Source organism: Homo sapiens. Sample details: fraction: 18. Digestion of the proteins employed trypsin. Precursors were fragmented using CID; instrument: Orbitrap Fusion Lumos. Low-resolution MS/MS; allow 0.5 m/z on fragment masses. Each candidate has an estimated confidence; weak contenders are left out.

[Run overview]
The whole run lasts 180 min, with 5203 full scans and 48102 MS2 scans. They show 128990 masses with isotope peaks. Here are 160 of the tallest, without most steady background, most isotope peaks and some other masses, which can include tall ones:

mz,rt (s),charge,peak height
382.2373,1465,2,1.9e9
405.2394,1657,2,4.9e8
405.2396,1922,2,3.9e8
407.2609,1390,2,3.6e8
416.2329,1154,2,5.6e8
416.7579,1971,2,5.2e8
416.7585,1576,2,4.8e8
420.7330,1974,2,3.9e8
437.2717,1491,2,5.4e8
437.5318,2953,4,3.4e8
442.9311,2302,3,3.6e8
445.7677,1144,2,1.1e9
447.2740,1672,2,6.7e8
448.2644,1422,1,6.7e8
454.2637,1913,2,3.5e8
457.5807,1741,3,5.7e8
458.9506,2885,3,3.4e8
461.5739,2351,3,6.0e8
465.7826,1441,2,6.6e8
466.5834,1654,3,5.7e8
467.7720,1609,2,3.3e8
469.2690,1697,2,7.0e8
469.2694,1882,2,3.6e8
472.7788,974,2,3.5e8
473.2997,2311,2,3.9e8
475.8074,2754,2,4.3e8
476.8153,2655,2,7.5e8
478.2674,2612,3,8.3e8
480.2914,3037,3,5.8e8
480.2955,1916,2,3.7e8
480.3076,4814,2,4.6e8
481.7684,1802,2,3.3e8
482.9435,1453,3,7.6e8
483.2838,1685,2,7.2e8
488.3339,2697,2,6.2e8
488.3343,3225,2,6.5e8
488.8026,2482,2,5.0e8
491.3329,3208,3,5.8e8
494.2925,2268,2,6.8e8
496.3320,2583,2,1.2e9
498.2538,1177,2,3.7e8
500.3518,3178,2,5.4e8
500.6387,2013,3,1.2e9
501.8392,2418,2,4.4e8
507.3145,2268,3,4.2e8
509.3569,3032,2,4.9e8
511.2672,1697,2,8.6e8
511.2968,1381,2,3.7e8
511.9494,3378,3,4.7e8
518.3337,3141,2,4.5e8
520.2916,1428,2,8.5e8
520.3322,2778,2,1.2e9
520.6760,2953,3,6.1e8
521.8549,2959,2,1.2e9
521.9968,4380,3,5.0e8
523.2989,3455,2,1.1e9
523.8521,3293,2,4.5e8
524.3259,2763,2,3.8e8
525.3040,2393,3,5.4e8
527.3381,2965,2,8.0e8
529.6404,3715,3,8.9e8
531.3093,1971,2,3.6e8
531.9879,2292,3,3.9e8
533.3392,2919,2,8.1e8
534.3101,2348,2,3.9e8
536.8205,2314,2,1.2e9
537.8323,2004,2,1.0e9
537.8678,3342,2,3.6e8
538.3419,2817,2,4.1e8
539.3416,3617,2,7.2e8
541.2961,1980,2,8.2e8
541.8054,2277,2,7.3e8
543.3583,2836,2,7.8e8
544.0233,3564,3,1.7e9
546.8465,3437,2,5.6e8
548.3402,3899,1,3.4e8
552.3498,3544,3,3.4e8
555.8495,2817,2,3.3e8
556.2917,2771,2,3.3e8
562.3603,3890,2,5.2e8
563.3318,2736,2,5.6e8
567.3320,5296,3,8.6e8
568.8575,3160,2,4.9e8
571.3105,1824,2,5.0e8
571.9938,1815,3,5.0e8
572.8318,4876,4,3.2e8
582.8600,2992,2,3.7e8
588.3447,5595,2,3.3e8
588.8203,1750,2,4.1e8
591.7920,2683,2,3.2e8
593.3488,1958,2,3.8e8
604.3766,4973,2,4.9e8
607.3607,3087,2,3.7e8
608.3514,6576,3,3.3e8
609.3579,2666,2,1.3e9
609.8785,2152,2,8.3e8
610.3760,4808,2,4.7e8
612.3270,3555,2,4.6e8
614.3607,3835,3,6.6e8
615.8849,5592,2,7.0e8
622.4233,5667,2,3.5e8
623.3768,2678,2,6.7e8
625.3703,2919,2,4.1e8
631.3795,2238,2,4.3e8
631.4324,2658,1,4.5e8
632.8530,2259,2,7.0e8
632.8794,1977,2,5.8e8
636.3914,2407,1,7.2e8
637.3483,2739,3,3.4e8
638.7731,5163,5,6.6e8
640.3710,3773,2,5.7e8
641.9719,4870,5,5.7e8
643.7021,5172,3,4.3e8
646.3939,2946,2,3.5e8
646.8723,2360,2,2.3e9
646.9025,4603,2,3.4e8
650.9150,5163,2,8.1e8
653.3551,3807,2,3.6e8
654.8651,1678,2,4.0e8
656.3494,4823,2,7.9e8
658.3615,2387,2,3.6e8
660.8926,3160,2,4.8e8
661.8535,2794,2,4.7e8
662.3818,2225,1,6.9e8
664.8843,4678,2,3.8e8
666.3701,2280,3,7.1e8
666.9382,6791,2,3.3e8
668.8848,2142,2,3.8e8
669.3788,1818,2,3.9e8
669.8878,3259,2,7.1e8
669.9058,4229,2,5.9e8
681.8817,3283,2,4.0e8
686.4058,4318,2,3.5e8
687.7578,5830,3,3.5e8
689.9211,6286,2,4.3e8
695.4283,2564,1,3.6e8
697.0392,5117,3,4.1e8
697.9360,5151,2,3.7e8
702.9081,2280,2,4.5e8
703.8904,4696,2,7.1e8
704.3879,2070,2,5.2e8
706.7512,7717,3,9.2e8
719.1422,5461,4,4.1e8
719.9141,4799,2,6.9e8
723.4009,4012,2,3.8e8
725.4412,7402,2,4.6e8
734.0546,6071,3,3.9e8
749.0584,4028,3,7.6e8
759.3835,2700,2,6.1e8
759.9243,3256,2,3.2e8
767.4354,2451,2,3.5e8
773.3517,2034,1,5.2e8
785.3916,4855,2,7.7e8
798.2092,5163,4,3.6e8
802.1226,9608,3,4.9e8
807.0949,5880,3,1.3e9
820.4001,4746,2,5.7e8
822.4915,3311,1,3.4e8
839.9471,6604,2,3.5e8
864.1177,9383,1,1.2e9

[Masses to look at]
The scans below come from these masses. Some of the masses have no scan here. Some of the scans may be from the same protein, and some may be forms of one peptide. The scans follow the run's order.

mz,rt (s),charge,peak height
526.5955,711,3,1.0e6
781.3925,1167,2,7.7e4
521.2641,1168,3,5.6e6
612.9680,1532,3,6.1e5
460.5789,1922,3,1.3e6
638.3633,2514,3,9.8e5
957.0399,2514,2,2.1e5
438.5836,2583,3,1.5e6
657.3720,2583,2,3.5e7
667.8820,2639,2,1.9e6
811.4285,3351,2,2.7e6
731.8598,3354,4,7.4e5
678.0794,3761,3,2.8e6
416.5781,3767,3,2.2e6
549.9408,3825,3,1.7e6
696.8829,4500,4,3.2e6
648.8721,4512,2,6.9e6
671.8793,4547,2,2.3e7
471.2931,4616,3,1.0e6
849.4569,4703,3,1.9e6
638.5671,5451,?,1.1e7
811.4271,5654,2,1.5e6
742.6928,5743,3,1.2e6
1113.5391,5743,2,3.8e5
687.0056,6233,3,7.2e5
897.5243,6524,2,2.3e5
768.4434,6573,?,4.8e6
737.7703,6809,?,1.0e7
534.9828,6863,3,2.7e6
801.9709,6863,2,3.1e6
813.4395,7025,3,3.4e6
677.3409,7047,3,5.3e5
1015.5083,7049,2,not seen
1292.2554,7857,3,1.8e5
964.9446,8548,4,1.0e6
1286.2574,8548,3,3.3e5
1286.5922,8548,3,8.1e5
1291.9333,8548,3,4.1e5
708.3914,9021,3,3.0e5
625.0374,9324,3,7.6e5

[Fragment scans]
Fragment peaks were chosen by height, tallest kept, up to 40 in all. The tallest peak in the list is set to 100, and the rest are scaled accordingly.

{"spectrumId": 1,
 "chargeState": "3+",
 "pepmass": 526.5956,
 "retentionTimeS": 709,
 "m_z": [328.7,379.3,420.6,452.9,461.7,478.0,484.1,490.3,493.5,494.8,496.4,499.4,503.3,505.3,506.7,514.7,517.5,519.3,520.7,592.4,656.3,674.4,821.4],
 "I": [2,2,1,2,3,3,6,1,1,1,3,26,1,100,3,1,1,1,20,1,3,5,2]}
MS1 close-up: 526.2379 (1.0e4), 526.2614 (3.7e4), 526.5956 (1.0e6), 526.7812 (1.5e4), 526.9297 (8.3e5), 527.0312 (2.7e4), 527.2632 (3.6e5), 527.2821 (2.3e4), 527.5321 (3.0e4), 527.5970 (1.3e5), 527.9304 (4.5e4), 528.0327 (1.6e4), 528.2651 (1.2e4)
Identified fragments:
ion	m/z
y7	674.4
y8 +M(ox)	821.4
y9^2+ +T	461.7
b4	656.3
b5^2+ +T	379.3
p-18^3+	520.7
Call: (tmt)-M(ox)AAHTM(ox)GNATVGR
Est. probability: 90%

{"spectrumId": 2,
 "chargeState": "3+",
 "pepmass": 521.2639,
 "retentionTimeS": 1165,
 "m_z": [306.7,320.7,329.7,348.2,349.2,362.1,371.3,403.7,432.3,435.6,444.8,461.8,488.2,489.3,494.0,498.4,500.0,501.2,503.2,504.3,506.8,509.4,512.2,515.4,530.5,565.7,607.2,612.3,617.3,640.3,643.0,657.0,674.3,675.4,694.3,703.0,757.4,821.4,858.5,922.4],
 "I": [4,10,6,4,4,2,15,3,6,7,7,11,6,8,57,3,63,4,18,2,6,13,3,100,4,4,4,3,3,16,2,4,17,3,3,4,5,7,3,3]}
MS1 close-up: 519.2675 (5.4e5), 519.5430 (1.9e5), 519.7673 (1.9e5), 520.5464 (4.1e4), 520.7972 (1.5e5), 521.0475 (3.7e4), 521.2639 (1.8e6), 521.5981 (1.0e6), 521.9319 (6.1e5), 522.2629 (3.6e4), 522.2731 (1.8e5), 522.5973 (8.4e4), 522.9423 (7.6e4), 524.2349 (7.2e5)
Relative to scan 1, this peptide measures about 16.00 Da lighter. The peaks in common include scan 1's y7, y8 and y9^2+. Moved by the same mass, divided by the ion's charge: that scan's b4 to 640.3, b5^2+ to 371.3.
Identified fragments:
ion	m/z
y6	617.3
y7 +G	674.3
y8 +M(ox)	821.4
y9 +T	922.4
y9^2+	461.8
b4	640.3
b4^2+	320.7
b5^2+ +T	371.3
b6^2+ +M(ox)	444.8
a4	612.3
y5 or b3	503.2
p-18^3+	515.4
y7 13C	675.4
Call: (tmt)-MAAHTM(ox)GNATVGR
Est. probability: 99%

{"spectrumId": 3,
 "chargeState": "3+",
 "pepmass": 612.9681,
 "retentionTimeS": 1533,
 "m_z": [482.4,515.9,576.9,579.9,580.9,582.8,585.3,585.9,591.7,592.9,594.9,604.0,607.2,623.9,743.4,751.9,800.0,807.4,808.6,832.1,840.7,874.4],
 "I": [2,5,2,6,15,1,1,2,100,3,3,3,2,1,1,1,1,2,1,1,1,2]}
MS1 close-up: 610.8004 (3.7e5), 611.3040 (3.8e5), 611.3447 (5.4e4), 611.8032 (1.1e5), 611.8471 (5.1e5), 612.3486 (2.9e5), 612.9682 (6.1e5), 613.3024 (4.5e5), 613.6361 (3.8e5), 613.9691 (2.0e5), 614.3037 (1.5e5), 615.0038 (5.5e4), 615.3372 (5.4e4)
Identified fragments:
ion	m/z
y5	591.7
y9^2+	515.9
Call: (tmt)-TTM(ox)LDRGPEGQAC(cam)R
Est. probability: 90%

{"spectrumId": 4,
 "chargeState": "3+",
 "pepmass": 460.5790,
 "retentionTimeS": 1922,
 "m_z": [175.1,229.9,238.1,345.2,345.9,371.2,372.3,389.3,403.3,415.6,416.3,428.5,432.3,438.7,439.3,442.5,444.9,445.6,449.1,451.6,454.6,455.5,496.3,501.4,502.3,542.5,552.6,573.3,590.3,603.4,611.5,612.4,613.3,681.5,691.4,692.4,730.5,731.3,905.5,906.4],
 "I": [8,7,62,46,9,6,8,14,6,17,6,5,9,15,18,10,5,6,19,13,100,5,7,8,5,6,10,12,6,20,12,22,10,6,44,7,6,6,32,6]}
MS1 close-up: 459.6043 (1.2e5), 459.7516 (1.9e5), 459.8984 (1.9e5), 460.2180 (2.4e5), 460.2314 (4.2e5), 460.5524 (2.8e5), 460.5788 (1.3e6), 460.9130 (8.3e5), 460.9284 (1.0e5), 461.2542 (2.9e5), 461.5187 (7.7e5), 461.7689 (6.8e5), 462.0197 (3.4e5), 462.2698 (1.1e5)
Identified fragments:
ion	m/z
y1 +R	175.1
y4^2+ +SGR	238.1
y5 +D	590.3
y6^2+ +V	345.2
b2 +(tmt)-AA	372.3
b4 +W(kyn)E	691.4
b6 +VD	905.5
b9^2+ +SGR	603.4
y3-17	371.2
y5-17	573.3
p-18^3+	454.6
b4 13C	692.4
b6 13C	906.4
Call: (tmt)-AAW(kyn)EVDSGRR
Est. probability: 85%
Competing matches: another sequence or form (15%)

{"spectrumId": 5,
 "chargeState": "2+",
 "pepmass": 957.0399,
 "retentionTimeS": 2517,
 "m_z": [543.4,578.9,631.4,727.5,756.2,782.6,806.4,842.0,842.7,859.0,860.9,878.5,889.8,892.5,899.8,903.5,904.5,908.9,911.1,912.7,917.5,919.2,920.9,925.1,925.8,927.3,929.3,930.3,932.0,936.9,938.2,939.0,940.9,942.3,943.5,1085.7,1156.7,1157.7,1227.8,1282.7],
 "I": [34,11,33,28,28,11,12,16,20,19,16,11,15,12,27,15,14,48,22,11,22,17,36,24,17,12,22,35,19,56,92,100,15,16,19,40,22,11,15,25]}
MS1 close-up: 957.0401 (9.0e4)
Identified fragments:
ion	m/z
y4	631.4
y6 +PK(tmt)	1085.7
y7 +A	1156.7
y7^2+	578.9
y8 +A	1227.8
y10^2+ +PE	727.5
y11^2+ +G	756.2
y12^2+ +T	806.4
y13^2+ +A	842.0
y14^2+ +T	892.5
b11	1282.7
y7 13C	1157.7
Call: (ac)-STATGPEAAPK(tmt)PSAK(tmt)
Est. probability: 99%

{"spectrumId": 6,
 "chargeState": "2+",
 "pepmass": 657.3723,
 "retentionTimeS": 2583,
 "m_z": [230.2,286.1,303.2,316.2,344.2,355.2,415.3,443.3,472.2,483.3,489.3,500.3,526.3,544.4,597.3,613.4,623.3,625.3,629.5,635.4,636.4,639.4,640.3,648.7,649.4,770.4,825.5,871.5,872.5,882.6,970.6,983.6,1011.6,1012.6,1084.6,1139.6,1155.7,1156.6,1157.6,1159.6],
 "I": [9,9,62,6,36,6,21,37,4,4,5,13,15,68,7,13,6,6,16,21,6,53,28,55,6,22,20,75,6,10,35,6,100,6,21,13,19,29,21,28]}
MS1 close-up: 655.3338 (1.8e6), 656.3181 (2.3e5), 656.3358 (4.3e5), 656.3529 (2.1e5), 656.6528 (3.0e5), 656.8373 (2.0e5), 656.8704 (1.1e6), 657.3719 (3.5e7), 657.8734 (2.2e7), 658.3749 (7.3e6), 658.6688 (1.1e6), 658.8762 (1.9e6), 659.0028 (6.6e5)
Identified fragments:
ion	m/z
y2 +QR	303.2
y4 +GE	489.3
y7 +LPA	770.4
y8 +T	871.5
y9 +V	970.6
b1 +(tmt)-N	344.2
b2 +V	443.3
b3 +T	544.4
b6 +LPA	825.5
b7 +G	882.6
b8 +E	1011.6
b9 +Q	1139.6
y2-17	286.1
y4-17	472.2
b3-18	526.3
b4-18	639.4
a1	316.2
a2	415.3
a4	629.5
a8	983.6
p-18^2+	648.7
b4-18 13C	640.3
y8 13C	872.5
b8 13C	1012.6
Call: (tmt)-NVTLPAGEQR
Est. probability: 99%

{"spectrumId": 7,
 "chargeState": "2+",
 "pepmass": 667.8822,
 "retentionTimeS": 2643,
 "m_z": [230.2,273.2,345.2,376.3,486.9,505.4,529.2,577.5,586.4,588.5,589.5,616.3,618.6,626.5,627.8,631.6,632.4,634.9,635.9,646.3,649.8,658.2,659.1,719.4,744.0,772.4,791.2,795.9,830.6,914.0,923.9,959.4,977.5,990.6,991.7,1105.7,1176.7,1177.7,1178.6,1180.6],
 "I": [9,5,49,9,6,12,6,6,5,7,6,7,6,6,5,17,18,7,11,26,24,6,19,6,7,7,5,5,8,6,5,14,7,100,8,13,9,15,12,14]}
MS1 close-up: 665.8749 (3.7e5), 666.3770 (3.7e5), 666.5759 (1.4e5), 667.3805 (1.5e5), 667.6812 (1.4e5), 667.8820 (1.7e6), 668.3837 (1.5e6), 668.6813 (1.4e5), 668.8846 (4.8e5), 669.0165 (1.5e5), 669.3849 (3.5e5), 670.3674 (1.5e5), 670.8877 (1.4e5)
Identified fragments:
ion	m/z
y1 +K(tmt)	376.3
y2 +E	505.4
y3 +L	618.6
y4 +T	719.4
y7 +PSS	990.6
b1 +(tmt)-D	345.2
b3 +PS	529.2
b4 +S	616.3
b6 +TL	830.6
b7 +E	959.4
y7-18^2+	486.9
p-18^2+	659.1
y7 13C	991.7
Call: (tmt)-DPSSTLEK(tmt)
Est. probability: 99%

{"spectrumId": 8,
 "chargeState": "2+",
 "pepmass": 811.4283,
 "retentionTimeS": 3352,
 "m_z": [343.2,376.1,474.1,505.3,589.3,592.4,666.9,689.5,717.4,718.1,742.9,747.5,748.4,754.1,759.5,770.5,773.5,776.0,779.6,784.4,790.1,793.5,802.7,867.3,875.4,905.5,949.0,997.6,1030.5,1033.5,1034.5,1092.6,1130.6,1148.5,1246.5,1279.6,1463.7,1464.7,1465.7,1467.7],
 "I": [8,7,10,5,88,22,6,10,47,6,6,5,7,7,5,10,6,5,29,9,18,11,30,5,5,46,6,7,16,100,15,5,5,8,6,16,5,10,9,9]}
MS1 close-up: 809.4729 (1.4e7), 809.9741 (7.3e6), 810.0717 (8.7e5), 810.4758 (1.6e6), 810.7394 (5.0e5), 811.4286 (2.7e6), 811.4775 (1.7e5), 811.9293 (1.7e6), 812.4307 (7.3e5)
Identified fragments:
ion	m/z
y2 +EK(tmt)	505.3
y3 +S	592.4
y6 +PSE	905.5
y8 +GA	1033.5
y9 +D	1148.5
y10 +M	1279.6
b1 +(tmt)-L	343.2
b2 +M	474.1
b3 +D	589.3
b5 +GA	717.4
b8 +PSE	1030.5
b10 +SE	1246.5
y9-18	1130.6
a5	689.5
p-18^2+	802.7
y8 13C	1034.5
Call: (tmt)-LMDGAPSESEK(tmt)
Est. probability: 99%

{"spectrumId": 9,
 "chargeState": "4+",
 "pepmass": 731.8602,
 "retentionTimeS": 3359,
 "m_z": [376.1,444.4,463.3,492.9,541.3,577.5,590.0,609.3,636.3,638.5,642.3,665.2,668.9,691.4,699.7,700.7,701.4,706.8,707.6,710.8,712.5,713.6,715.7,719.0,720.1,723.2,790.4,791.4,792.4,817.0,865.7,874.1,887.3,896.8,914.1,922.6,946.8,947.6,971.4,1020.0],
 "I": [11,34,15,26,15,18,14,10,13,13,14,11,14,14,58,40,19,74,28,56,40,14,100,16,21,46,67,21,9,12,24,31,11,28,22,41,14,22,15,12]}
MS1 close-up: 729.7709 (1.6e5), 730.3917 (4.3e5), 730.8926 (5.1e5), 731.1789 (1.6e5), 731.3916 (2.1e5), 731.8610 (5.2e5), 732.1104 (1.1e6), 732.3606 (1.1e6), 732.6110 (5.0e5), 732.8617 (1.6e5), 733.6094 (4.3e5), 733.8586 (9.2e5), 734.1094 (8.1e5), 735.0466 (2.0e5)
Identified fragments:
ion	m/z
y1 +K(tmt)	376.1
y2 +S	463.3
y3 +N	577.5
y4 +N	691.4
y14^2+	874.1
y15^2+ +P	922.6
y16^2+ +P	971.4
y17^2+ +P	1020.0
b5	790.4
b6 +P	887.3
b6^2+	444.4
b16^2+	946.8
b5 13C	791.4
Call: (tmt)-MGPDC(cam)PPPPPPPPPNNNNNNNSK(tmt)
Est. probability: 90%

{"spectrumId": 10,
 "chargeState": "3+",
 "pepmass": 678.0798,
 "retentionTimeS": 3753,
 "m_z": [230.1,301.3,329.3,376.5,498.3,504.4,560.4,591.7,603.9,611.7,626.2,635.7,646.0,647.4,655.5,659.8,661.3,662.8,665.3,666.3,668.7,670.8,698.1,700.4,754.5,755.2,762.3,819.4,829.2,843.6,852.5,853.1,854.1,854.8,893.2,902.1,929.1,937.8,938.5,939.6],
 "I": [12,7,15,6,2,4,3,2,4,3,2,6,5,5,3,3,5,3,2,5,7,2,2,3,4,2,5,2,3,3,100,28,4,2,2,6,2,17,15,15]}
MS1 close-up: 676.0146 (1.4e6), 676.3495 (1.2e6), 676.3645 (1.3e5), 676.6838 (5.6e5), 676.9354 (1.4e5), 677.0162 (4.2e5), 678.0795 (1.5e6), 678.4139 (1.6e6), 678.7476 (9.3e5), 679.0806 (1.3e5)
Identified fragments:
ion	m/z
y1 +K(tmt)	376.5
y2 +Q	504.4
y6^2+	603.9
y7^2+ +S	647.4
y8^2+ +T	698.1
y9^2+ +I	754.5
y11^2+ +PV	852.5
b1 +(tmt)-V	329.3
b11^2+	829.2
a1	301.3
Call: (tmt)-VPVITSSK(tmt)EEQK(tmt)
Est. probability: 99%

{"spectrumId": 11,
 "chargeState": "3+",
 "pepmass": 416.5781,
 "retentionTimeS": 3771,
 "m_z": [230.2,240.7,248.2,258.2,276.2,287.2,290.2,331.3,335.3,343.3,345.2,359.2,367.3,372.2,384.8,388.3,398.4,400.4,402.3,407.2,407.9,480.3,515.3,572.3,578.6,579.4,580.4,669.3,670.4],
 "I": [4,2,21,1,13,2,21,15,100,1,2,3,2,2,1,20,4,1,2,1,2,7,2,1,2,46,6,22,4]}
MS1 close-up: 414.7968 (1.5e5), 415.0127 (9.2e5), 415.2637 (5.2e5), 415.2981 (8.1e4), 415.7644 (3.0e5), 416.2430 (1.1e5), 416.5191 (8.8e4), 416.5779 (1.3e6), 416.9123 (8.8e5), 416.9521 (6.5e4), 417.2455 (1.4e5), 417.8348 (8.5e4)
Identified fragments:
ion	m/z
y4	515.3
y5 +G	572.3
y6 +P	669.3
y6^2+	335.3
b2 +(tmt)-HL	480.3
b3 +V	579.4
b3^2+	290.2
b3 13C	580.4
y6 13C	670.4
Call: (tmt)-HLVPGPWGR
Est. probability: 99%

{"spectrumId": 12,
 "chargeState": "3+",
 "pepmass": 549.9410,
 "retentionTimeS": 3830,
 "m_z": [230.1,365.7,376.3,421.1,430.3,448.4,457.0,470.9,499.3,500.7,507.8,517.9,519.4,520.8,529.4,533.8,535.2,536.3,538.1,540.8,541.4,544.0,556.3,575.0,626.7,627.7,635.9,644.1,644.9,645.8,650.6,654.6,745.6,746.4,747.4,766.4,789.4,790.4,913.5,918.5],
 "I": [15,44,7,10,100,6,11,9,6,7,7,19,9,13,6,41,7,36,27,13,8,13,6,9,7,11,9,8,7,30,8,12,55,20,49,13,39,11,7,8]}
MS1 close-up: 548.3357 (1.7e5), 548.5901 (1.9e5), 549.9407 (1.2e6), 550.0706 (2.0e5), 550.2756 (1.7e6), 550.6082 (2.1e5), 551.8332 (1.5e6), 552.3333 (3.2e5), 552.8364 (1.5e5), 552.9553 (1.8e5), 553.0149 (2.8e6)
Identified fragments: no ion series assigned
Call: no reliable match

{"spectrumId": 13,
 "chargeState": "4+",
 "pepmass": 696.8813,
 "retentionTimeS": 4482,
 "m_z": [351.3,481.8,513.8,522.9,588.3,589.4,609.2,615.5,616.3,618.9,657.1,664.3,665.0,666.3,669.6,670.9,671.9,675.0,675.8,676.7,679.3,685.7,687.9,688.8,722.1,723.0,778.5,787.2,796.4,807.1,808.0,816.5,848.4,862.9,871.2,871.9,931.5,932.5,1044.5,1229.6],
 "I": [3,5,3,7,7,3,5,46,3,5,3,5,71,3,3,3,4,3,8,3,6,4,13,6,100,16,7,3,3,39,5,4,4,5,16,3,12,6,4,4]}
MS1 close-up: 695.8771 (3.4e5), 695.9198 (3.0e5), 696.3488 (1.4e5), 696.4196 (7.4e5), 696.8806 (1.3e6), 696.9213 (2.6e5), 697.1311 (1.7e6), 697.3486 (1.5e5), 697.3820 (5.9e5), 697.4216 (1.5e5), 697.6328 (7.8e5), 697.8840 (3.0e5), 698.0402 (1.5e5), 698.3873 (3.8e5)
Identified fragments:
ion	m/z
y11^2+	722.1
y12^2+ +L	778.5
y13^2+ +G	807.1
b4	588.3
b6 +LD	816.5
b7 +D	931.5
b8 +L	1044.5
b10 +QG	1229.6
b10^2+	615.5
b11^2+ +L	671.9
y14^2+ or b21^3+	871.2
b4 13C	589.4
b7 13C	932.5
Call: (tmt)-SEAALDDLQGLPEPQHAK(tmt)PGPR
Est. probability: 90%

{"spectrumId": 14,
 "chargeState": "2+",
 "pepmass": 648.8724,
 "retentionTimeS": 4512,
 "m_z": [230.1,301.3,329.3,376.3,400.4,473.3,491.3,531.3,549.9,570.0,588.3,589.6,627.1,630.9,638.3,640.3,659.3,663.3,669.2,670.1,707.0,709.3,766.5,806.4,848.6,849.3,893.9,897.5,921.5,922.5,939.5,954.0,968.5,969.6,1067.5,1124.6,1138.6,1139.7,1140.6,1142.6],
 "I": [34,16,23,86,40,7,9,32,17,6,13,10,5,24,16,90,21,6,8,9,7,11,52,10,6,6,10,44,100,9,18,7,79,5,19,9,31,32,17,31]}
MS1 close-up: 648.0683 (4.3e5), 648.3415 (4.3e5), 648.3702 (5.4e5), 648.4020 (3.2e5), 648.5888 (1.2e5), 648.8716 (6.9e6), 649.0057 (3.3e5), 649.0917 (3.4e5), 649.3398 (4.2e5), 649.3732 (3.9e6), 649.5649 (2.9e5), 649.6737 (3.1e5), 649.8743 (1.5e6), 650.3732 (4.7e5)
Identified fragments:
ion	m/z
y1 +K(tmt)	376.3
y2 +D	491.3
y3 +F	638.3
y4 +A	709.3
y5 +G	766.5
y6 +M	897.5
y7 +A	968.5
b1 +(tmt)-V	329.3
b2 +A	400.4
b3 +M	531.3
b4 +G	588.3
b5 +A	659.3
b6 +F	806.4
b7 +D	921.5
y2-18	473.3
a1	301.3
p-18^2+	640.3
b7 13C	922.5
y7 13C	969.6
Call: (tmt)-VAMGAFDK(tmt)
Est. probability: 99%

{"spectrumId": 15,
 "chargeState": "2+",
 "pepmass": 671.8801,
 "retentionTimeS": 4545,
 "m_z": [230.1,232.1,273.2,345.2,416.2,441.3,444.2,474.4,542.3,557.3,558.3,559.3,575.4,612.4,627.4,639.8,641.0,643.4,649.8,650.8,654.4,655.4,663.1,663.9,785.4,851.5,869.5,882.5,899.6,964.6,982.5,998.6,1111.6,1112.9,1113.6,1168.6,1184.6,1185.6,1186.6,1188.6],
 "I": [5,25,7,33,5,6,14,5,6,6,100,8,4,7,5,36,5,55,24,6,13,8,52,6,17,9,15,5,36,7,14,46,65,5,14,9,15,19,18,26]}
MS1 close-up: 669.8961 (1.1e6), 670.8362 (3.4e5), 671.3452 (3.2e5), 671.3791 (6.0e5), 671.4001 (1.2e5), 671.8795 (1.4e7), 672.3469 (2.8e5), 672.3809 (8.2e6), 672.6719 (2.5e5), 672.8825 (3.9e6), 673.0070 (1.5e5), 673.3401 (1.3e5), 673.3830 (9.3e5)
Identified fragments:
ion	m/z
y2 +GR	232.1
y4 +LE	474.4
y5 +T	575.4
y7 +IP	785.4
y8 +N	899.6
y9 +V	998.6
b1 +(tmt)-D	345.2
b2 +V	444.2
b3 +N	558.3
b6 +IPT	869.5
b7 +L	982.5
b8 +E	1111.6
b9 +G	1168.6
y5-18	557.3
y8-17	882.5
y8-18^2+	441.3
b6-18	851.5
b7-18	964.6
a2	416.2
a4	643.4
b4-17 or y6-18	654.4
p-18^2+	663.1
b3 13C	559.3
Call: (tmt)-DVNIPTLEGR
Est. probability: 99%

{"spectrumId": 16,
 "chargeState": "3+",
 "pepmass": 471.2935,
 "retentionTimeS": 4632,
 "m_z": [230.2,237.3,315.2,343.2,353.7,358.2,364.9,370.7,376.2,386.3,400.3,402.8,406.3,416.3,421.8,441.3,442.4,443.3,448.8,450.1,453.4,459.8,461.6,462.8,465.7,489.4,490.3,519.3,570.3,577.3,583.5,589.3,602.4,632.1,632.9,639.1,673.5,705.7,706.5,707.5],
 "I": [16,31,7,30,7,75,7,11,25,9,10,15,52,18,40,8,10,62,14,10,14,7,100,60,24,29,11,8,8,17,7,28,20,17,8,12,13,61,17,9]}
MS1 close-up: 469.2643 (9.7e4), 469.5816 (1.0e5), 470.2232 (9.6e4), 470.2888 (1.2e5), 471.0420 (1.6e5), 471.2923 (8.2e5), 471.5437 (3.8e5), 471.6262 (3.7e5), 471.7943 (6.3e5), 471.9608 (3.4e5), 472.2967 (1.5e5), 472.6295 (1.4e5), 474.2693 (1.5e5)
Identified fragments:
ion	m/z
y1 +K(tmt)	376.2
y2^2+ +P	237.3
b1 +(tmt)-I	343.2
b8-18^2+	461.6
a1	315.2
b5^2+ or y1-18	358.2
y6^2+ or b6^2+	406.3
p-18^3+	465.7
Call: (tmt)-INGSIPAGPK(tmt)
Est. probability: 65%
Competing matches: another sequence or form (35%)

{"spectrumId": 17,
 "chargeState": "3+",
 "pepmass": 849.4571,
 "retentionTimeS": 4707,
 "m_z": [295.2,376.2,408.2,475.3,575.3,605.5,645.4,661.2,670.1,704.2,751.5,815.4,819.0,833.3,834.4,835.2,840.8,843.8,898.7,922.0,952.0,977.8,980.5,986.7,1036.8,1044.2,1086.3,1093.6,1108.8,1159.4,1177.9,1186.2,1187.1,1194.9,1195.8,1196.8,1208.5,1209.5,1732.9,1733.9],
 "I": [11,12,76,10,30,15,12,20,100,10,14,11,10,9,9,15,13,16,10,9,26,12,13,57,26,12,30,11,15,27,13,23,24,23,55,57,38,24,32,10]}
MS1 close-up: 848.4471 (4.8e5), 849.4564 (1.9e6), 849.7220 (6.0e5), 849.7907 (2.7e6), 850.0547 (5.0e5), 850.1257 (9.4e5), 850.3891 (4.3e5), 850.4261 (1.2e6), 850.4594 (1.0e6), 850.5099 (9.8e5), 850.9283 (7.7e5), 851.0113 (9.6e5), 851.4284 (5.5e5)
Identified fragments:
ion	m/z
y1 +K(tmt)	376.2
y2 +V	475.3
y4 +YL	751.5
y7^2+ +EK(tmt)T	670.1
y11^2+	922.0
y12^2+ +E	986.7
y13^2+ +D	1044.2
y14^2+ +E	1108.8
b3 +(tmt)-TED	575.3
b4 +E	704.2
b7 +QFN	1093.6
b8 +D	1208.5
b11^2+ +EK(tmt)T	898.7
b13^2+ +YL	1036.8
b14^2+ +V	1086.3
y12-18^2+	977.8
b5-17	815.4
p-18^3+	843.8
b8 13C	1209.5
Call: (tmt)-TEDEQFNDEK(tmt)TYLVK(tmt)
Est. probability: 99%

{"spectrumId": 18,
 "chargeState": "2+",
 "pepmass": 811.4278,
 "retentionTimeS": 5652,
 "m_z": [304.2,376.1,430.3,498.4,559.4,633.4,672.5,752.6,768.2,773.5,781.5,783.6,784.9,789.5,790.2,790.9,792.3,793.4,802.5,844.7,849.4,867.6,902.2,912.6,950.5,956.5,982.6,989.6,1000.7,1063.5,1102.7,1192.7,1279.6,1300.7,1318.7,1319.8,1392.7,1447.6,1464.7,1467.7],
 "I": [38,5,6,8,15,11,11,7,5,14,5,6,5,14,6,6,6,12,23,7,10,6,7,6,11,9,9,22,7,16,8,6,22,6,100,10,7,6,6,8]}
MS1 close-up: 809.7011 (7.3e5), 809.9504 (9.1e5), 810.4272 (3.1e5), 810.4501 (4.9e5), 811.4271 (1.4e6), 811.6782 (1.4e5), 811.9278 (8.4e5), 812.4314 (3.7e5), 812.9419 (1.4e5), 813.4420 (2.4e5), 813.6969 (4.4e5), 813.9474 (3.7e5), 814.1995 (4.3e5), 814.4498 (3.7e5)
Identified fragments:
ion	m/z
y2 +ER	304.2
y5 +LTD	633.4
y7 +SE	849.4
y8 +T	950.5
y9 +L	1063.5
y10 +E	1192.7
y11 +S	1279.6
b2 +(tmt)-IS	430.3
b3 +E	559.4
b4 +L	672.5
b5 +T	773.5
b7 +SE	989.6
b8 +L	1102.7
b10 +TD	1318.7
b11 +E	1447.6
b10-18	1300.7
p-18^2+	802.5
b10 13C	1319.8
Call: (tmt)-ISELTSELTDER
Est. probability: 99%

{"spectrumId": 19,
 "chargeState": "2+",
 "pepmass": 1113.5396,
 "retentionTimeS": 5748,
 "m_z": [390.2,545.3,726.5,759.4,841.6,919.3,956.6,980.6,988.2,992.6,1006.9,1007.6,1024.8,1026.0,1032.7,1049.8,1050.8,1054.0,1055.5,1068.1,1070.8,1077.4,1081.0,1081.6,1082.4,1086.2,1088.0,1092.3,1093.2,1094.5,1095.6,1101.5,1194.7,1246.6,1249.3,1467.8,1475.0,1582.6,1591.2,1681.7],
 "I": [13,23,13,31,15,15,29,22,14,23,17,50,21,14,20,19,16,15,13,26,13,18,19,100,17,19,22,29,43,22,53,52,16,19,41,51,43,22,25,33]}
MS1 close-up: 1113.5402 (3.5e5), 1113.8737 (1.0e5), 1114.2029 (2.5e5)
Identified fragments:
ion	m/z
y8	980.6
y9 +L	1093.2
y10 +T	1194.7
y12 +C(cam)L	1467.8
y13 +D	1582.6
y14 +V	1681.7
y14^2+	841.6
b3 +(tmt)-EAD	545.3
b5 +VD	759.4
b6 +C(cam)	919.3
b7 +L	1032.7
b9 +TL	1246.6
Call: (tmt)-EADVDC(cam)LTLGQYMQPTR
Est. probability: 90%

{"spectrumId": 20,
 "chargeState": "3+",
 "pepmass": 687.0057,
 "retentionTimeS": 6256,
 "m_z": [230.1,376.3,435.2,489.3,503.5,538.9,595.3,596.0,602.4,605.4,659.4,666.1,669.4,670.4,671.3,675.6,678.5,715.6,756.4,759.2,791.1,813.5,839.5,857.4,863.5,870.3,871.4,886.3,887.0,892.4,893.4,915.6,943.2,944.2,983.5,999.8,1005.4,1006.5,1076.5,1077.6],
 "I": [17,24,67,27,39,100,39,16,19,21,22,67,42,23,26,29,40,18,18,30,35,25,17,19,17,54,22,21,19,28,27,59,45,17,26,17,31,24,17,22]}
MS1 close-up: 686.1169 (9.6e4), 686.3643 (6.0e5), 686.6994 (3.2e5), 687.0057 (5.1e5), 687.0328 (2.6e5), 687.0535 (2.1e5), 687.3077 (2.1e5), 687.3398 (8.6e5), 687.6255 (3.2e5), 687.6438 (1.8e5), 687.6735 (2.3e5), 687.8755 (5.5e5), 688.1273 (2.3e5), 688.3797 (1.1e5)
Identified fragments:
ion	m/z
y3 +M(ox)LR	435.2
y5 +GI	605.4
y7 +NC(triox)	870.3
y8 +L	983.5
y15^2+	887.0
b6	892.4
b7 +I	1005.4
b8 +A	1076.5
b8^2+	538.9
b9^2+ +L	595.3
b14^2+	886.3
b15^2+ +L	943.2
b12^2+ or y6	756.4
y7 13C	871.4
b7 13C	1006.5
Call: (tmt)-GYESPEIALNC(triox)GIM(ox)LR
Est. probability: 90%

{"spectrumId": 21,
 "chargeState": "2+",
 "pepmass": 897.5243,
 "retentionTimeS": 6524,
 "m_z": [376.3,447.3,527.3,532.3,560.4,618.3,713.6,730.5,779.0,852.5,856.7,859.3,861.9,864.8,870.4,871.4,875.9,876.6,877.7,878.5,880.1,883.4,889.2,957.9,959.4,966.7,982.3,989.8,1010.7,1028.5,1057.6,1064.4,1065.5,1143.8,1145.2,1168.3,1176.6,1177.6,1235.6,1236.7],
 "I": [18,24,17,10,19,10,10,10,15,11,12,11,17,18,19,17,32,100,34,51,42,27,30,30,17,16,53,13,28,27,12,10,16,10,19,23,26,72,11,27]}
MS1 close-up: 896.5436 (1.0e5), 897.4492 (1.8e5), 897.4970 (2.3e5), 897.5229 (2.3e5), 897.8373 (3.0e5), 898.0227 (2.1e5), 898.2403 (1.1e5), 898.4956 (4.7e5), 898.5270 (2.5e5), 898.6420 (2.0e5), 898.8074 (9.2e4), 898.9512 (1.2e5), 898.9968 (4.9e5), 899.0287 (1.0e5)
Identified fragments:
ion	m/z
y1 +K(tmt)	376.3
y2 +A	447.3
y3 +L	560.4
y5 +IG	730.5
b8	1064.4
b9 +I	1177.6
Call: (tmt)-STFSPISDIGLAK(tmt)
Est. probability: 90%

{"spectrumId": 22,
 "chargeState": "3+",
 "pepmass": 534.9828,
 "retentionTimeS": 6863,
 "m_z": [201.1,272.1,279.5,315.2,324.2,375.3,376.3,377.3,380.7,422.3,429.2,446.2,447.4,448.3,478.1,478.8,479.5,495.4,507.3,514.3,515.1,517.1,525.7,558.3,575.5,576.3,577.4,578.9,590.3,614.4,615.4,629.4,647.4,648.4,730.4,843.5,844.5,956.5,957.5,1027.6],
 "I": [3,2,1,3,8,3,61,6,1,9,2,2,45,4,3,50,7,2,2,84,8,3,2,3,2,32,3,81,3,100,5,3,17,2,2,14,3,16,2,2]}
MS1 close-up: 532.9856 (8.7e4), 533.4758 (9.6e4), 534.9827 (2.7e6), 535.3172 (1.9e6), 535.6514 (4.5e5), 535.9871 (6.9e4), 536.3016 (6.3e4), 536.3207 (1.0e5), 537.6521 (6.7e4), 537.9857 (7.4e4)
Identified fragments:
ion	m/z
y1 +K(tmt)	376.3
y2 +A	447.4
y3 +E	576.3
y4 +A	647.4
y4^2+	324.2
b4	730.4
b5 +L	843.5
b5^2+	422.3
b6 +L	956.5
b6^2+	478.8
b7 +A	1027.6
b7^2+	514.3
b8^2+ +E	578.9
b9^2+ +A	614.4
y3-18	558.3
y4-18	629.4
y1 13C	377.3
y2 13C	448.3
y3 13C	577.4
y4 13C	648.4
b5 13C	844.5
b6 13C	957.5
Call: (tmt)-EIEELLAEAK(tmt)
Est. probability: 99%

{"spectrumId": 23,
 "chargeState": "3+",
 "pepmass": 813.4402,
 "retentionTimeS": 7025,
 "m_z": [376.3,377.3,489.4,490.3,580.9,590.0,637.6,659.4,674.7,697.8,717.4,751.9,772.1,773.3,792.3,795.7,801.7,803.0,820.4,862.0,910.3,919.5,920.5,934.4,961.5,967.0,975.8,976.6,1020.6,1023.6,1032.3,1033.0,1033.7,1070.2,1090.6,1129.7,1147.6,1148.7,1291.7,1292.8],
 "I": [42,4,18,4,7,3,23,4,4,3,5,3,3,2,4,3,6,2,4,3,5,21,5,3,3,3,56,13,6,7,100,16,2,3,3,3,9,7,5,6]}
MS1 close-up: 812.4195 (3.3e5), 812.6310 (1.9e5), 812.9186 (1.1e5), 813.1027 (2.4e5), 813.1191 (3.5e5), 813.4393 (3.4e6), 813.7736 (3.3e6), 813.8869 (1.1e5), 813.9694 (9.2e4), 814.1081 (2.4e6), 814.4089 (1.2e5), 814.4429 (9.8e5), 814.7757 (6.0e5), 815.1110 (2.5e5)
Identified fragments:
ion	m/z
y1 +K(tmt)	376.3
y2 +I	489.4
y4 +DL	717.4
y6 +DE	961.5
y7 +E	1090.6
y8 +G	1147.6
b5	820.4
b6 +V	919.5
b7 +T	1020.6
b9^2+ +GT	590.0
b10 +I	1291.7
b16^2+	975.8
b17^2+ +I	1032.3
b9-18^2+	580.9
b10-18^2+	637.6
y1 13C	377.3
y2 13C	490.3
b6 13C	920.5
y8 13C	1148.7
Call: (tmt)-AIDQYVTGTIGEDEDLIK(tmt)
Est. probability: 99%

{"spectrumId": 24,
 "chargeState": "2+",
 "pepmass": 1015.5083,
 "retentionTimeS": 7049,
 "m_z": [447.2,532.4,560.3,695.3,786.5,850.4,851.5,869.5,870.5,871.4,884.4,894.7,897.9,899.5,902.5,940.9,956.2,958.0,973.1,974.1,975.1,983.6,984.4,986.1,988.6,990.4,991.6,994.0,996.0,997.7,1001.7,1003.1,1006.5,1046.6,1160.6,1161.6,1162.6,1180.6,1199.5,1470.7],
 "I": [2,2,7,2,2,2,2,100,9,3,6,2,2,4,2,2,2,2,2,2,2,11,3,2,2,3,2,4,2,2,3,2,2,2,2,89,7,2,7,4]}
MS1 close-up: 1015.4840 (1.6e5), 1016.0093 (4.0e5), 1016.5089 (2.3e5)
Identified fragments:
ion	m/z
y7	869.5
y12	1470.7
b2 +(tmt)-C(cam)G	447.2
b3 +L	560.3
b5 +PE	786.5
b6 +I	899.5
b7 +F	1046.6
b8 +D	1161.6
a3	532.4
p-18^2+	1006.5
y7 13C	870.5
b8 13C	1162.6
Call: (tmt)-C(cam)GLPEIFDPPEELER
Est. probability: 90%

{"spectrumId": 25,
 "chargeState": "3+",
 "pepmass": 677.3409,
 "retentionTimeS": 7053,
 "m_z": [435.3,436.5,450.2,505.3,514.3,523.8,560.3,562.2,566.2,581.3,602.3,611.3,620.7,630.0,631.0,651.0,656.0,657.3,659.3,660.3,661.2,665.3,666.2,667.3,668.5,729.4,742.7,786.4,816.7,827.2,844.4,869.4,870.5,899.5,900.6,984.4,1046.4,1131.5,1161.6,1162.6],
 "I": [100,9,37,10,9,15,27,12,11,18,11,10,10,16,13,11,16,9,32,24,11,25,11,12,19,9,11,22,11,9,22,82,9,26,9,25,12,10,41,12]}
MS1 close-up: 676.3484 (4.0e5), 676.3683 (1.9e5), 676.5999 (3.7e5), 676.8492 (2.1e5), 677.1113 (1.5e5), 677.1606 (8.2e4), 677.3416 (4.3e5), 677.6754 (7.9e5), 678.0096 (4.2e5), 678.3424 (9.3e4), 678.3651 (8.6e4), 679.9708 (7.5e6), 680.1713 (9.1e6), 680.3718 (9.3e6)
The same neutral mass as scan 24, in a different charge state and at about the same time. The peaks in common include that scan's b3, b5, b6, b7, b8 and y7.
Identified fragments:
ion	m/z
y7	869.4
y7^2+	435.3
y8 +D	984.4
y9 +F	1131.5
y9^2+	566.2
b3 +(tmt)-C(cam)GL	560.3
b5 +PE	786.4
b6 +I	899.5
b6^2+	450.2
b7 +F	1046.4
b7^2+	523.8
b8 +D	1161.6
b8^2+	581.3
b9^2+ +P	630.0
b4 or y5-18	657.3
y7 13C	870.5
b6 13C	900.6
b8 13C	1162.6
Call: (tmt)-C(cam)GLPEIFDPPEELER
Est. probability: 90%

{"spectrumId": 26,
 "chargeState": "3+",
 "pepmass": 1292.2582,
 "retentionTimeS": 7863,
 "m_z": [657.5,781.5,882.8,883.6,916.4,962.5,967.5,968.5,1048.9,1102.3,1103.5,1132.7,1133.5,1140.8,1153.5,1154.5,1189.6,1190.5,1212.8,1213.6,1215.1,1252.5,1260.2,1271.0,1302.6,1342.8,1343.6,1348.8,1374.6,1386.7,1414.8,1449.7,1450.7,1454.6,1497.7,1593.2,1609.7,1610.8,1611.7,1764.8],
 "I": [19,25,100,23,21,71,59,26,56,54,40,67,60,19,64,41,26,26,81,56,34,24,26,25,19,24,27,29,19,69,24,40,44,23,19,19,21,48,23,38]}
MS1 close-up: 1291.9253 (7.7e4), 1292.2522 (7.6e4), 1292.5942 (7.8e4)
Identified fragments:
ion	m/z
y4	781.5
y6 +GE	967.5
y7 +W	1153.5
y8 +V	1252.5
y14^2+	962.5
y18^2+	1212.8
y20^2+ +LM(ox)	1342.8
b6	916.4
b8 +WS	1189.6
b9 +L	1302.6
b10 +M(ox)	1449.7
y17^2+ or b17^2+	1132.7
b11 or y11	1609.7
y6 13C	968.5
y7 13C	1154.5
b10 13C	1450.7
Call: (tmt)-VETNQDWSLM(ox)C(cam)PNEC(cam)PGLDEVWGEEFEK(tmt) picked at isotope +2
Est. probability: 85%
Competing matches: another sequence or form (15%)

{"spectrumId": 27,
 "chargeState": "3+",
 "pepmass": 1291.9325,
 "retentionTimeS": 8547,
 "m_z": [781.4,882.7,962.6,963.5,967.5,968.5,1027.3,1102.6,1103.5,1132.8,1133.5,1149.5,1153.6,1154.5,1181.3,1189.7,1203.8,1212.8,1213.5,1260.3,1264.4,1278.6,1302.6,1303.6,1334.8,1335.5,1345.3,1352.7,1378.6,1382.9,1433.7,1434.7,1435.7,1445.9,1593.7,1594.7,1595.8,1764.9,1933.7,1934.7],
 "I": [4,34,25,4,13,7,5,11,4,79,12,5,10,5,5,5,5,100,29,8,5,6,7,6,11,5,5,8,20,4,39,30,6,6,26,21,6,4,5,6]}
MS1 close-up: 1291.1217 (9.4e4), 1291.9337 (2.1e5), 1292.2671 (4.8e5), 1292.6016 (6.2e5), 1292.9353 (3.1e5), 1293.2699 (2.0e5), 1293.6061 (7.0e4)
Identified fragments:
ion	m/z
y4	781.4
y6 +GE	967.5
y7 +W	1153.6
y13^2+	882.7
y14^2+ +C(cam)	962.6
y15^2+ +E	1027.3
y18^2+ +C(cam)PN	1212.8
b7	1102.6
b8 +S	1189.7
b9 +L	1302.6
y17^2+ or b17^2+	1132.8
y6 13C	968.5
b7 13C	1103.5
y7 13C	1154.5
b9 13C	1303.6
Call: (tmt)-VETNQDWSLM(ox)C(cam)PNEC(cam)PGLDEVWGEEFEK(tmt) picked at isotope +1
Est. probability: 55%
Competing matches: (tmt)-VETNQDWSLMC(cam)PNEC(cam)P(ox)GLDEVWGEEFEK(tmt) picked at isotope +1 (15%); (tmt)-VETNQDWSLMC(cam)P(ox)NEC(cam)PGLDEVWGEEFEK(tmt) picked at isotope +1 (10%); (tmt)-VETNQDWSLM(ox)C(cam)PN(deam)EC(cam)PGLDEVWGEEFEK(tmt) (5%)

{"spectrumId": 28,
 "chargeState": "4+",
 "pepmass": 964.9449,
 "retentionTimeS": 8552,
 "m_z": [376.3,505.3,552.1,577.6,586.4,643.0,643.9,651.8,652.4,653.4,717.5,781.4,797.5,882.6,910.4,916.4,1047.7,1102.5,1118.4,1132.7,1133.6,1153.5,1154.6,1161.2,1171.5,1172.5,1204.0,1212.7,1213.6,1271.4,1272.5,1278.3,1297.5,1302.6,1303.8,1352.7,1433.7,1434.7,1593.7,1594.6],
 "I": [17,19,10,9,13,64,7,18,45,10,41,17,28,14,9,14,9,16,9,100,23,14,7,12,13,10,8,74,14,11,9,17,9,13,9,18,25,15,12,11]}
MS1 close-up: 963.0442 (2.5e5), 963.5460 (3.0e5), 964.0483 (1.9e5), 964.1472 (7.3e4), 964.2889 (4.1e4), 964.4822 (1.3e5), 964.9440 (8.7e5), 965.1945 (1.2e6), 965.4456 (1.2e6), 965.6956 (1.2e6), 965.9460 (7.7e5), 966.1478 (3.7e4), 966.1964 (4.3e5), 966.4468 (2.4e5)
Identified fragments:
ion	m/z
y1 +K(tmt)	376.3
y2 +E	505.3
y3 +F	652.4
y4 +E	781.4
y5 +E	910.4
y7 +WG	1153.5
y7^2+	577.6
y13^2+	882.6
y17^2+	1132.7
y18^2+ +C(cam)	1212.7
y19^2+ +M	1278.3
b6	916.4
b7 +W	1102.5
b9 +SL	1302.6
b10 +M	1433.7
b10^2+	717.5
b11 +C(cam)	1593.7
b11^2+	797.5
b15^2+	1047.7
b21^2+	1352.7
b8-18	1171.5
y3 13C	653.4
y7 13C	1154.6
b10 13C	1434.7
b11 13C	1594.6
Call: (tmt)-VETNQDWSLMC(cam)PNEC(cam)PGLDEVWGEEFEK(tmt)
Est. probability: 90%

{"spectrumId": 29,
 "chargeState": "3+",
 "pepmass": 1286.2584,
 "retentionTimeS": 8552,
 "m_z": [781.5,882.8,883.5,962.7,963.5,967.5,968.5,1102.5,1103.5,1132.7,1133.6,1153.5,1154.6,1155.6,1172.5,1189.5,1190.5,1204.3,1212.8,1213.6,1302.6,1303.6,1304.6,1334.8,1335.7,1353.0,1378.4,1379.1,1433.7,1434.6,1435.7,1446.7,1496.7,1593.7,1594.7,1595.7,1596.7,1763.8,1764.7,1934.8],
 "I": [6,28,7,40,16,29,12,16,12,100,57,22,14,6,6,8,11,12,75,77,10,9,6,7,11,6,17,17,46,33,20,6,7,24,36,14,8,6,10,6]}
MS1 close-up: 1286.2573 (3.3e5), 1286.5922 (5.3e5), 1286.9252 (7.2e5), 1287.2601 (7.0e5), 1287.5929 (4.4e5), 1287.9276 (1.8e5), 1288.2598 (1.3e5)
Same neutral mass as scan 28, in a different charge state and at about the same time. Recurring here: that scan's b9, b10, b11, b21^2+, y4, y7, y17^2+ and y18^2+.
Identified fragments:
ion	m/z
y4	781.5
y6 +GE	967.5
y7 +W	1153.5
y10 +DEV	1496.7
y13 +PGL	1763.8
y14^2+ +C(cam)	962.7
y17^2+ +PNE	1132.7
y18^2+ +C(cam)	1212.8
y20^2+ +LM	1334.8
y21^2+ +S	1378.4
y27^2+	1764.7
b7	1102.5
b8 +S	1189.5
b9 +L	1302.6
b10 +M	1433.7
b11 +C(cam)	1593.7
b21^2+	1353.0
y6 13C	968.5
b7 13C	1103.5
y7 13C	1154.6
b9 13C	1303.6
b10 13C	1434.6
Call: (tmt)-VETNQDWSLMC(cam)PNEC(cam)PGLDEVWGEEFEK(tmt)
Est. probability: 90%

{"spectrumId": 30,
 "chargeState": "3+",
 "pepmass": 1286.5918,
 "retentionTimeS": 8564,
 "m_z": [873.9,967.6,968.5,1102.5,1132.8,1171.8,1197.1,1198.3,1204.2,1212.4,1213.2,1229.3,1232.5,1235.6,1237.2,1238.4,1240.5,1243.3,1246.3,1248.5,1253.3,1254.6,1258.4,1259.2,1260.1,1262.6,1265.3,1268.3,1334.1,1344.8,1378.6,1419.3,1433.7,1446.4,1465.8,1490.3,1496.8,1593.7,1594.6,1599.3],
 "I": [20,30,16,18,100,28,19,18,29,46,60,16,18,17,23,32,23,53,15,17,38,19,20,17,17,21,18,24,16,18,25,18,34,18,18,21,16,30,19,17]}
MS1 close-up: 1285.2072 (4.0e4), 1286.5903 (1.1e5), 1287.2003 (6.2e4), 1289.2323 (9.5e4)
Identified fragments:
ion	m/z
y10	1496.8
y17^2+	1132.8
y18^2+ +C(cam)	1212.4
y21^2+ +SLM	1378.6
b7	1102.5
b10 +SLM	1433.7
b11 +C(cam)	1593.7
b19^2+	1238.4
y8-17	1235.6
y6 or b14^2+	967.6
b11 13C	1594.6
Call: (tmt)-VETNQDWSLMC(cam)PNEC(cam)PGLDEVWGEEFEK(tmt) picked at isotope +1
Est. probability: 60%
Competing matches: another sequence or form (40%)

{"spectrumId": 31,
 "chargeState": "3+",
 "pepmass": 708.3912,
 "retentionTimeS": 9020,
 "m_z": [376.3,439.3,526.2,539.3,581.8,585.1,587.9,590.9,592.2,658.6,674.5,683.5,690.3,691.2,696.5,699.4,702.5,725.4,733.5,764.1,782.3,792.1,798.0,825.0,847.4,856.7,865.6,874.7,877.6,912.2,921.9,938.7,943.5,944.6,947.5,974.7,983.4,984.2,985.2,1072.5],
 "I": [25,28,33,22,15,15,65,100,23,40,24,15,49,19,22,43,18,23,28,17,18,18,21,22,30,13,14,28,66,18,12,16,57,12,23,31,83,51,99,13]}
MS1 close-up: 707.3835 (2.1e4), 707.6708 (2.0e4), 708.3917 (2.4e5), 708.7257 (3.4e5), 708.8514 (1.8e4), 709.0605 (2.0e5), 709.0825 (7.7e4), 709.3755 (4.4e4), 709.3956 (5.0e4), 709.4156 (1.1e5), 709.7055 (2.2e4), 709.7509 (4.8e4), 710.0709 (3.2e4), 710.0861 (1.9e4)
Identified fragments: no ion series assigned
Call: no reliable match

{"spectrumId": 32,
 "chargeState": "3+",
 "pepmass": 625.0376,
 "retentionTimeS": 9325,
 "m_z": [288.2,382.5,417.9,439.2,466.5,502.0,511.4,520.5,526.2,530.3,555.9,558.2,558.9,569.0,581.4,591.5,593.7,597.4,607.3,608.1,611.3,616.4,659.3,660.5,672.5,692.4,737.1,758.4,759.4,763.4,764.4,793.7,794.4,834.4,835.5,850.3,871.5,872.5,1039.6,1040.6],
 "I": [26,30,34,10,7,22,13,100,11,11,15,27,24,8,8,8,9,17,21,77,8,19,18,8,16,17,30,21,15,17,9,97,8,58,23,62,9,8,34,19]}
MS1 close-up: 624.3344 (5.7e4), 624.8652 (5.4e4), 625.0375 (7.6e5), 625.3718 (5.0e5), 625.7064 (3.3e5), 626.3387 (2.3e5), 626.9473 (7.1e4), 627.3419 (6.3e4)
Identified fragments:
ion	m/z
y2 +LR	288.2
y4 +EL	530.3
y5 +E	659.3
y6 +V	758.4
y7 +L	871.5
y9 +PA	1039.6
y9^2+	520.5
y10^2+ +A	555.9
y11^2+ +A	591.5
b4	692.4
b5 +A	763.4
b6 +A	834.4
b6^2+	417.9
b7^2+ +P	466.5
b8^2+ +A	502.0
b9^2+ +L	558.2
b10^2+ +V	608.1
b11^2+ +E	672.5
b12^2+ +E	737.1
b13^2+ +L	793.7
b14^2+ +L	850.3
y9-18^2+	511.4
y5 13C	660.5
b5 13C	764.4
b6 13C	835.5
y9 13C	1040.6
Call: (tmt)-TVYVAAPALVEELLR
Est. probability: 99%

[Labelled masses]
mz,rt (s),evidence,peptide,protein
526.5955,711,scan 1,(tmt)-M(ox)AAHTM(ox)GNATVGR,TMPO
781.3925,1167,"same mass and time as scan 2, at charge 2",(tmt)-MAAHTM(ox)GNATVGR,TMPO
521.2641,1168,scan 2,(tmt)-MAAHTM(ox)GNATVGR,TMPO
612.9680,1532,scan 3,(tmt)-TTM(ox)LDRGPEGQAC(cam)R,MYO18A
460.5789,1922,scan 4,(tmt)-AAW(kyn)EVDSGRR,ACADM
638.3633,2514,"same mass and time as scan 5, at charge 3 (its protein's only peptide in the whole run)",(ac)-STATGPEAAPK(tmt)PSAK(tmt),EPS8L1 (rests on one peptide)
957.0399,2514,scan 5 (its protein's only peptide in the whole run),(ac)-STATGPEAAPK(tmt)PSAK(tmt),EPS8L1 (rests on one peptide)
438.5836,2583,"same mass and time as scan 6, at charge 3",(tmt)-NVTLPAGEQR,TMPO
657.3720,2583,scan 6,(tmt)-NVTLPAGEQR,TMPO
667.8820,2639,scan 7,(tmt)-DPSSTLEK(tmt),DOT1L
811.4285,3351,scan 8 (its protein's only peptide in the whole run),(tmt)-LMDGAPSESEK(tmt),SMYD3 (rests on one peptide)
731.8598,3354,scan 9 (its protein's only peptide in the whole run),(tmt)-MGPDC(cam)PPPPPPPPPNNNNNNNSK(tmt),PEG10 (rests on one peptide)
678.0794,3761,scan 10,(tmt)-VPVITSSK(tmt)EEQK(tmt),KCTD10
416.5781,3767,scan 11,(tmt)-HLVPGPWGR,CYP27B1
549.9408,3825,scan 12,not assigned,-
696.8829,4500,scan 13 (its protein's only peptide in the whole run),(tmt)-SEAALDDLQGLPEPQHAK(tmt)PGPR,CRACDL (rests on one peptide)
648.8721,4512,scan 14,(tmt)-VAMGAFDK(tmt),ACADM
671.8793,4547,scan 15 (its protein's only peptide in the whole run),(tmt)-DVNIPTLEGR,DLGAP5 (rests on one peptide)
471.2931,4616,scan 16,(tmt)-INGSIPAGPK(tmt) (uncertain),"SIRT6, if the peptide is right"
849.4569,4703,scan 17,(tmt)-TEDEQFNDEK(tmt)TYLVK(tmt),CAB39
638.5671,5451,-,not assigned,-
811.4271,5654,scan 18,(tmt)-ISELTSELTDER,MYO18A
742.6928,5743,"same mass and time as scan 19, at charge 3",(tmt)-EADVDC(cam)LTLGQYMQPTR,LIAS
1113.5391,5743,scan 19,(tmt)-EADVDC(cam)LTLGQYMQPTR,LIAS
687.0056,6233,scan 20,(tmt)-GYESPEIALNC(triox)GIM(ox)LR,CAB39
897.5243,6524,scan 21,(tmt)-STFSPISDIGLAK(tmt),DOT1L
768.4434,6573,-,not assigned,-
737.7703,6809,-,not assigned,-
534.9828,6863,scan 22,(tmt)-EIEELLAEAK(tmt),KCTD10
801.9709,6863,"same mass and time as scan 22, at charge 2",(tmt)-EIEELLAEAK(tmt),KCTD10
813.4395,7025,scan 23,(tmt)-AIDQYVTGTIGEDEDLIK(tmt),ATIC
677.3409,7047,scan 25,(tmt)-C(cam)GLPEIFDPPEELER,SIRT6
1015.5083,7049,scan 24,(tmt)-C(cam)GLPEIFDPPEELER,SIRT6
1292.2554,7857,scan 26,(tmt)-VETNQDWSLM(ox)C(cam)PNEC(cam)PGLDEVWGEEFEK(tmt) picked at isotope +2,RRM1
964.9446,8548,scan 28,(tmt)-VETNQDWSLMC(cam)PNEC(cam)PGLDEVWGEEFEK(tmt),RRM1
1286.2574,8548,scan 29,(tmt)-VETNQDWSLMC(cam)PNEC(cam)PGLDEVWGEEFEK(tmt),RRM1
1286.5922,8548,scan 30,(tmt)-VETNQDWSLMC(cam)PNEC(cam)PGLDEVWGEEFEK(tmt) picked at isotope +1 (uncertain),"RRM1, if the peptide is right"
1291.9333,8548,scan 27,(tmt)-VETNQDWSLM(ox)C(cam)PNEC(cam)PGLDEVWGEEFEK(tmt) picked at isotope +1 (modification uncertain),RRM1
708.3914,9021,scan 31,not assigned,-
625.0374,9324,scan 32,(tmt)-TVYVAAPALVEELLR,CYP27B1

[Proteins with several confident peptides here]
- Scans 1, 2 and 6: 2 peptides of Lamina-associated polypeptide 2, isoform alpha (TMPO, P42166). These scans cover residues 24-33 and 638-650 of its 694 residues.
- Scans 3 and 18: 2 peptides of Unconventional myosin-XVIIIa (MYO18A, Q92614). These scans cover residues 238-251 and 1291-1302 of its 2054 residues.
- Scans 4 and 14: 2 peptides of Medium-chain specific acyl-CoA dehydrogenase, mitochondrial (ACADM, P11310). These scans cover residues 272-279 and 340-349 of its 421 residues.
- Scans 7 and 21: 2 peptides of Histone-lysine N-methyltransferase, H3 lysine-79 specific (DOT1L, Q8TEK3). These scans cover residues 909-916 and 1243-1255 of its 1537 residues.
- Scans 10 and 22: 2 peptides of BTB/POZ domain-containing adapter for CUL3-mediated RhoA degradation protein 3 (KCTD10, Q9H3F6). These scans cover residues 104-113 and 140-151 of its 313 residues.
- Scans 11 and 32: 2 peptides of 25-hydroxyvitamin D-1 alpha hydroxylase, mitochondrial (CYP27B1, O15528). These scans cover residues 85-99 and 244-252 of its 508 residues.
- Scans 17 and 20: 2 peptides of Calcium-binding protein 39 (CAB39, Q9Y376). These scans cover residues 133-148 and 314-328 of its 341 residues.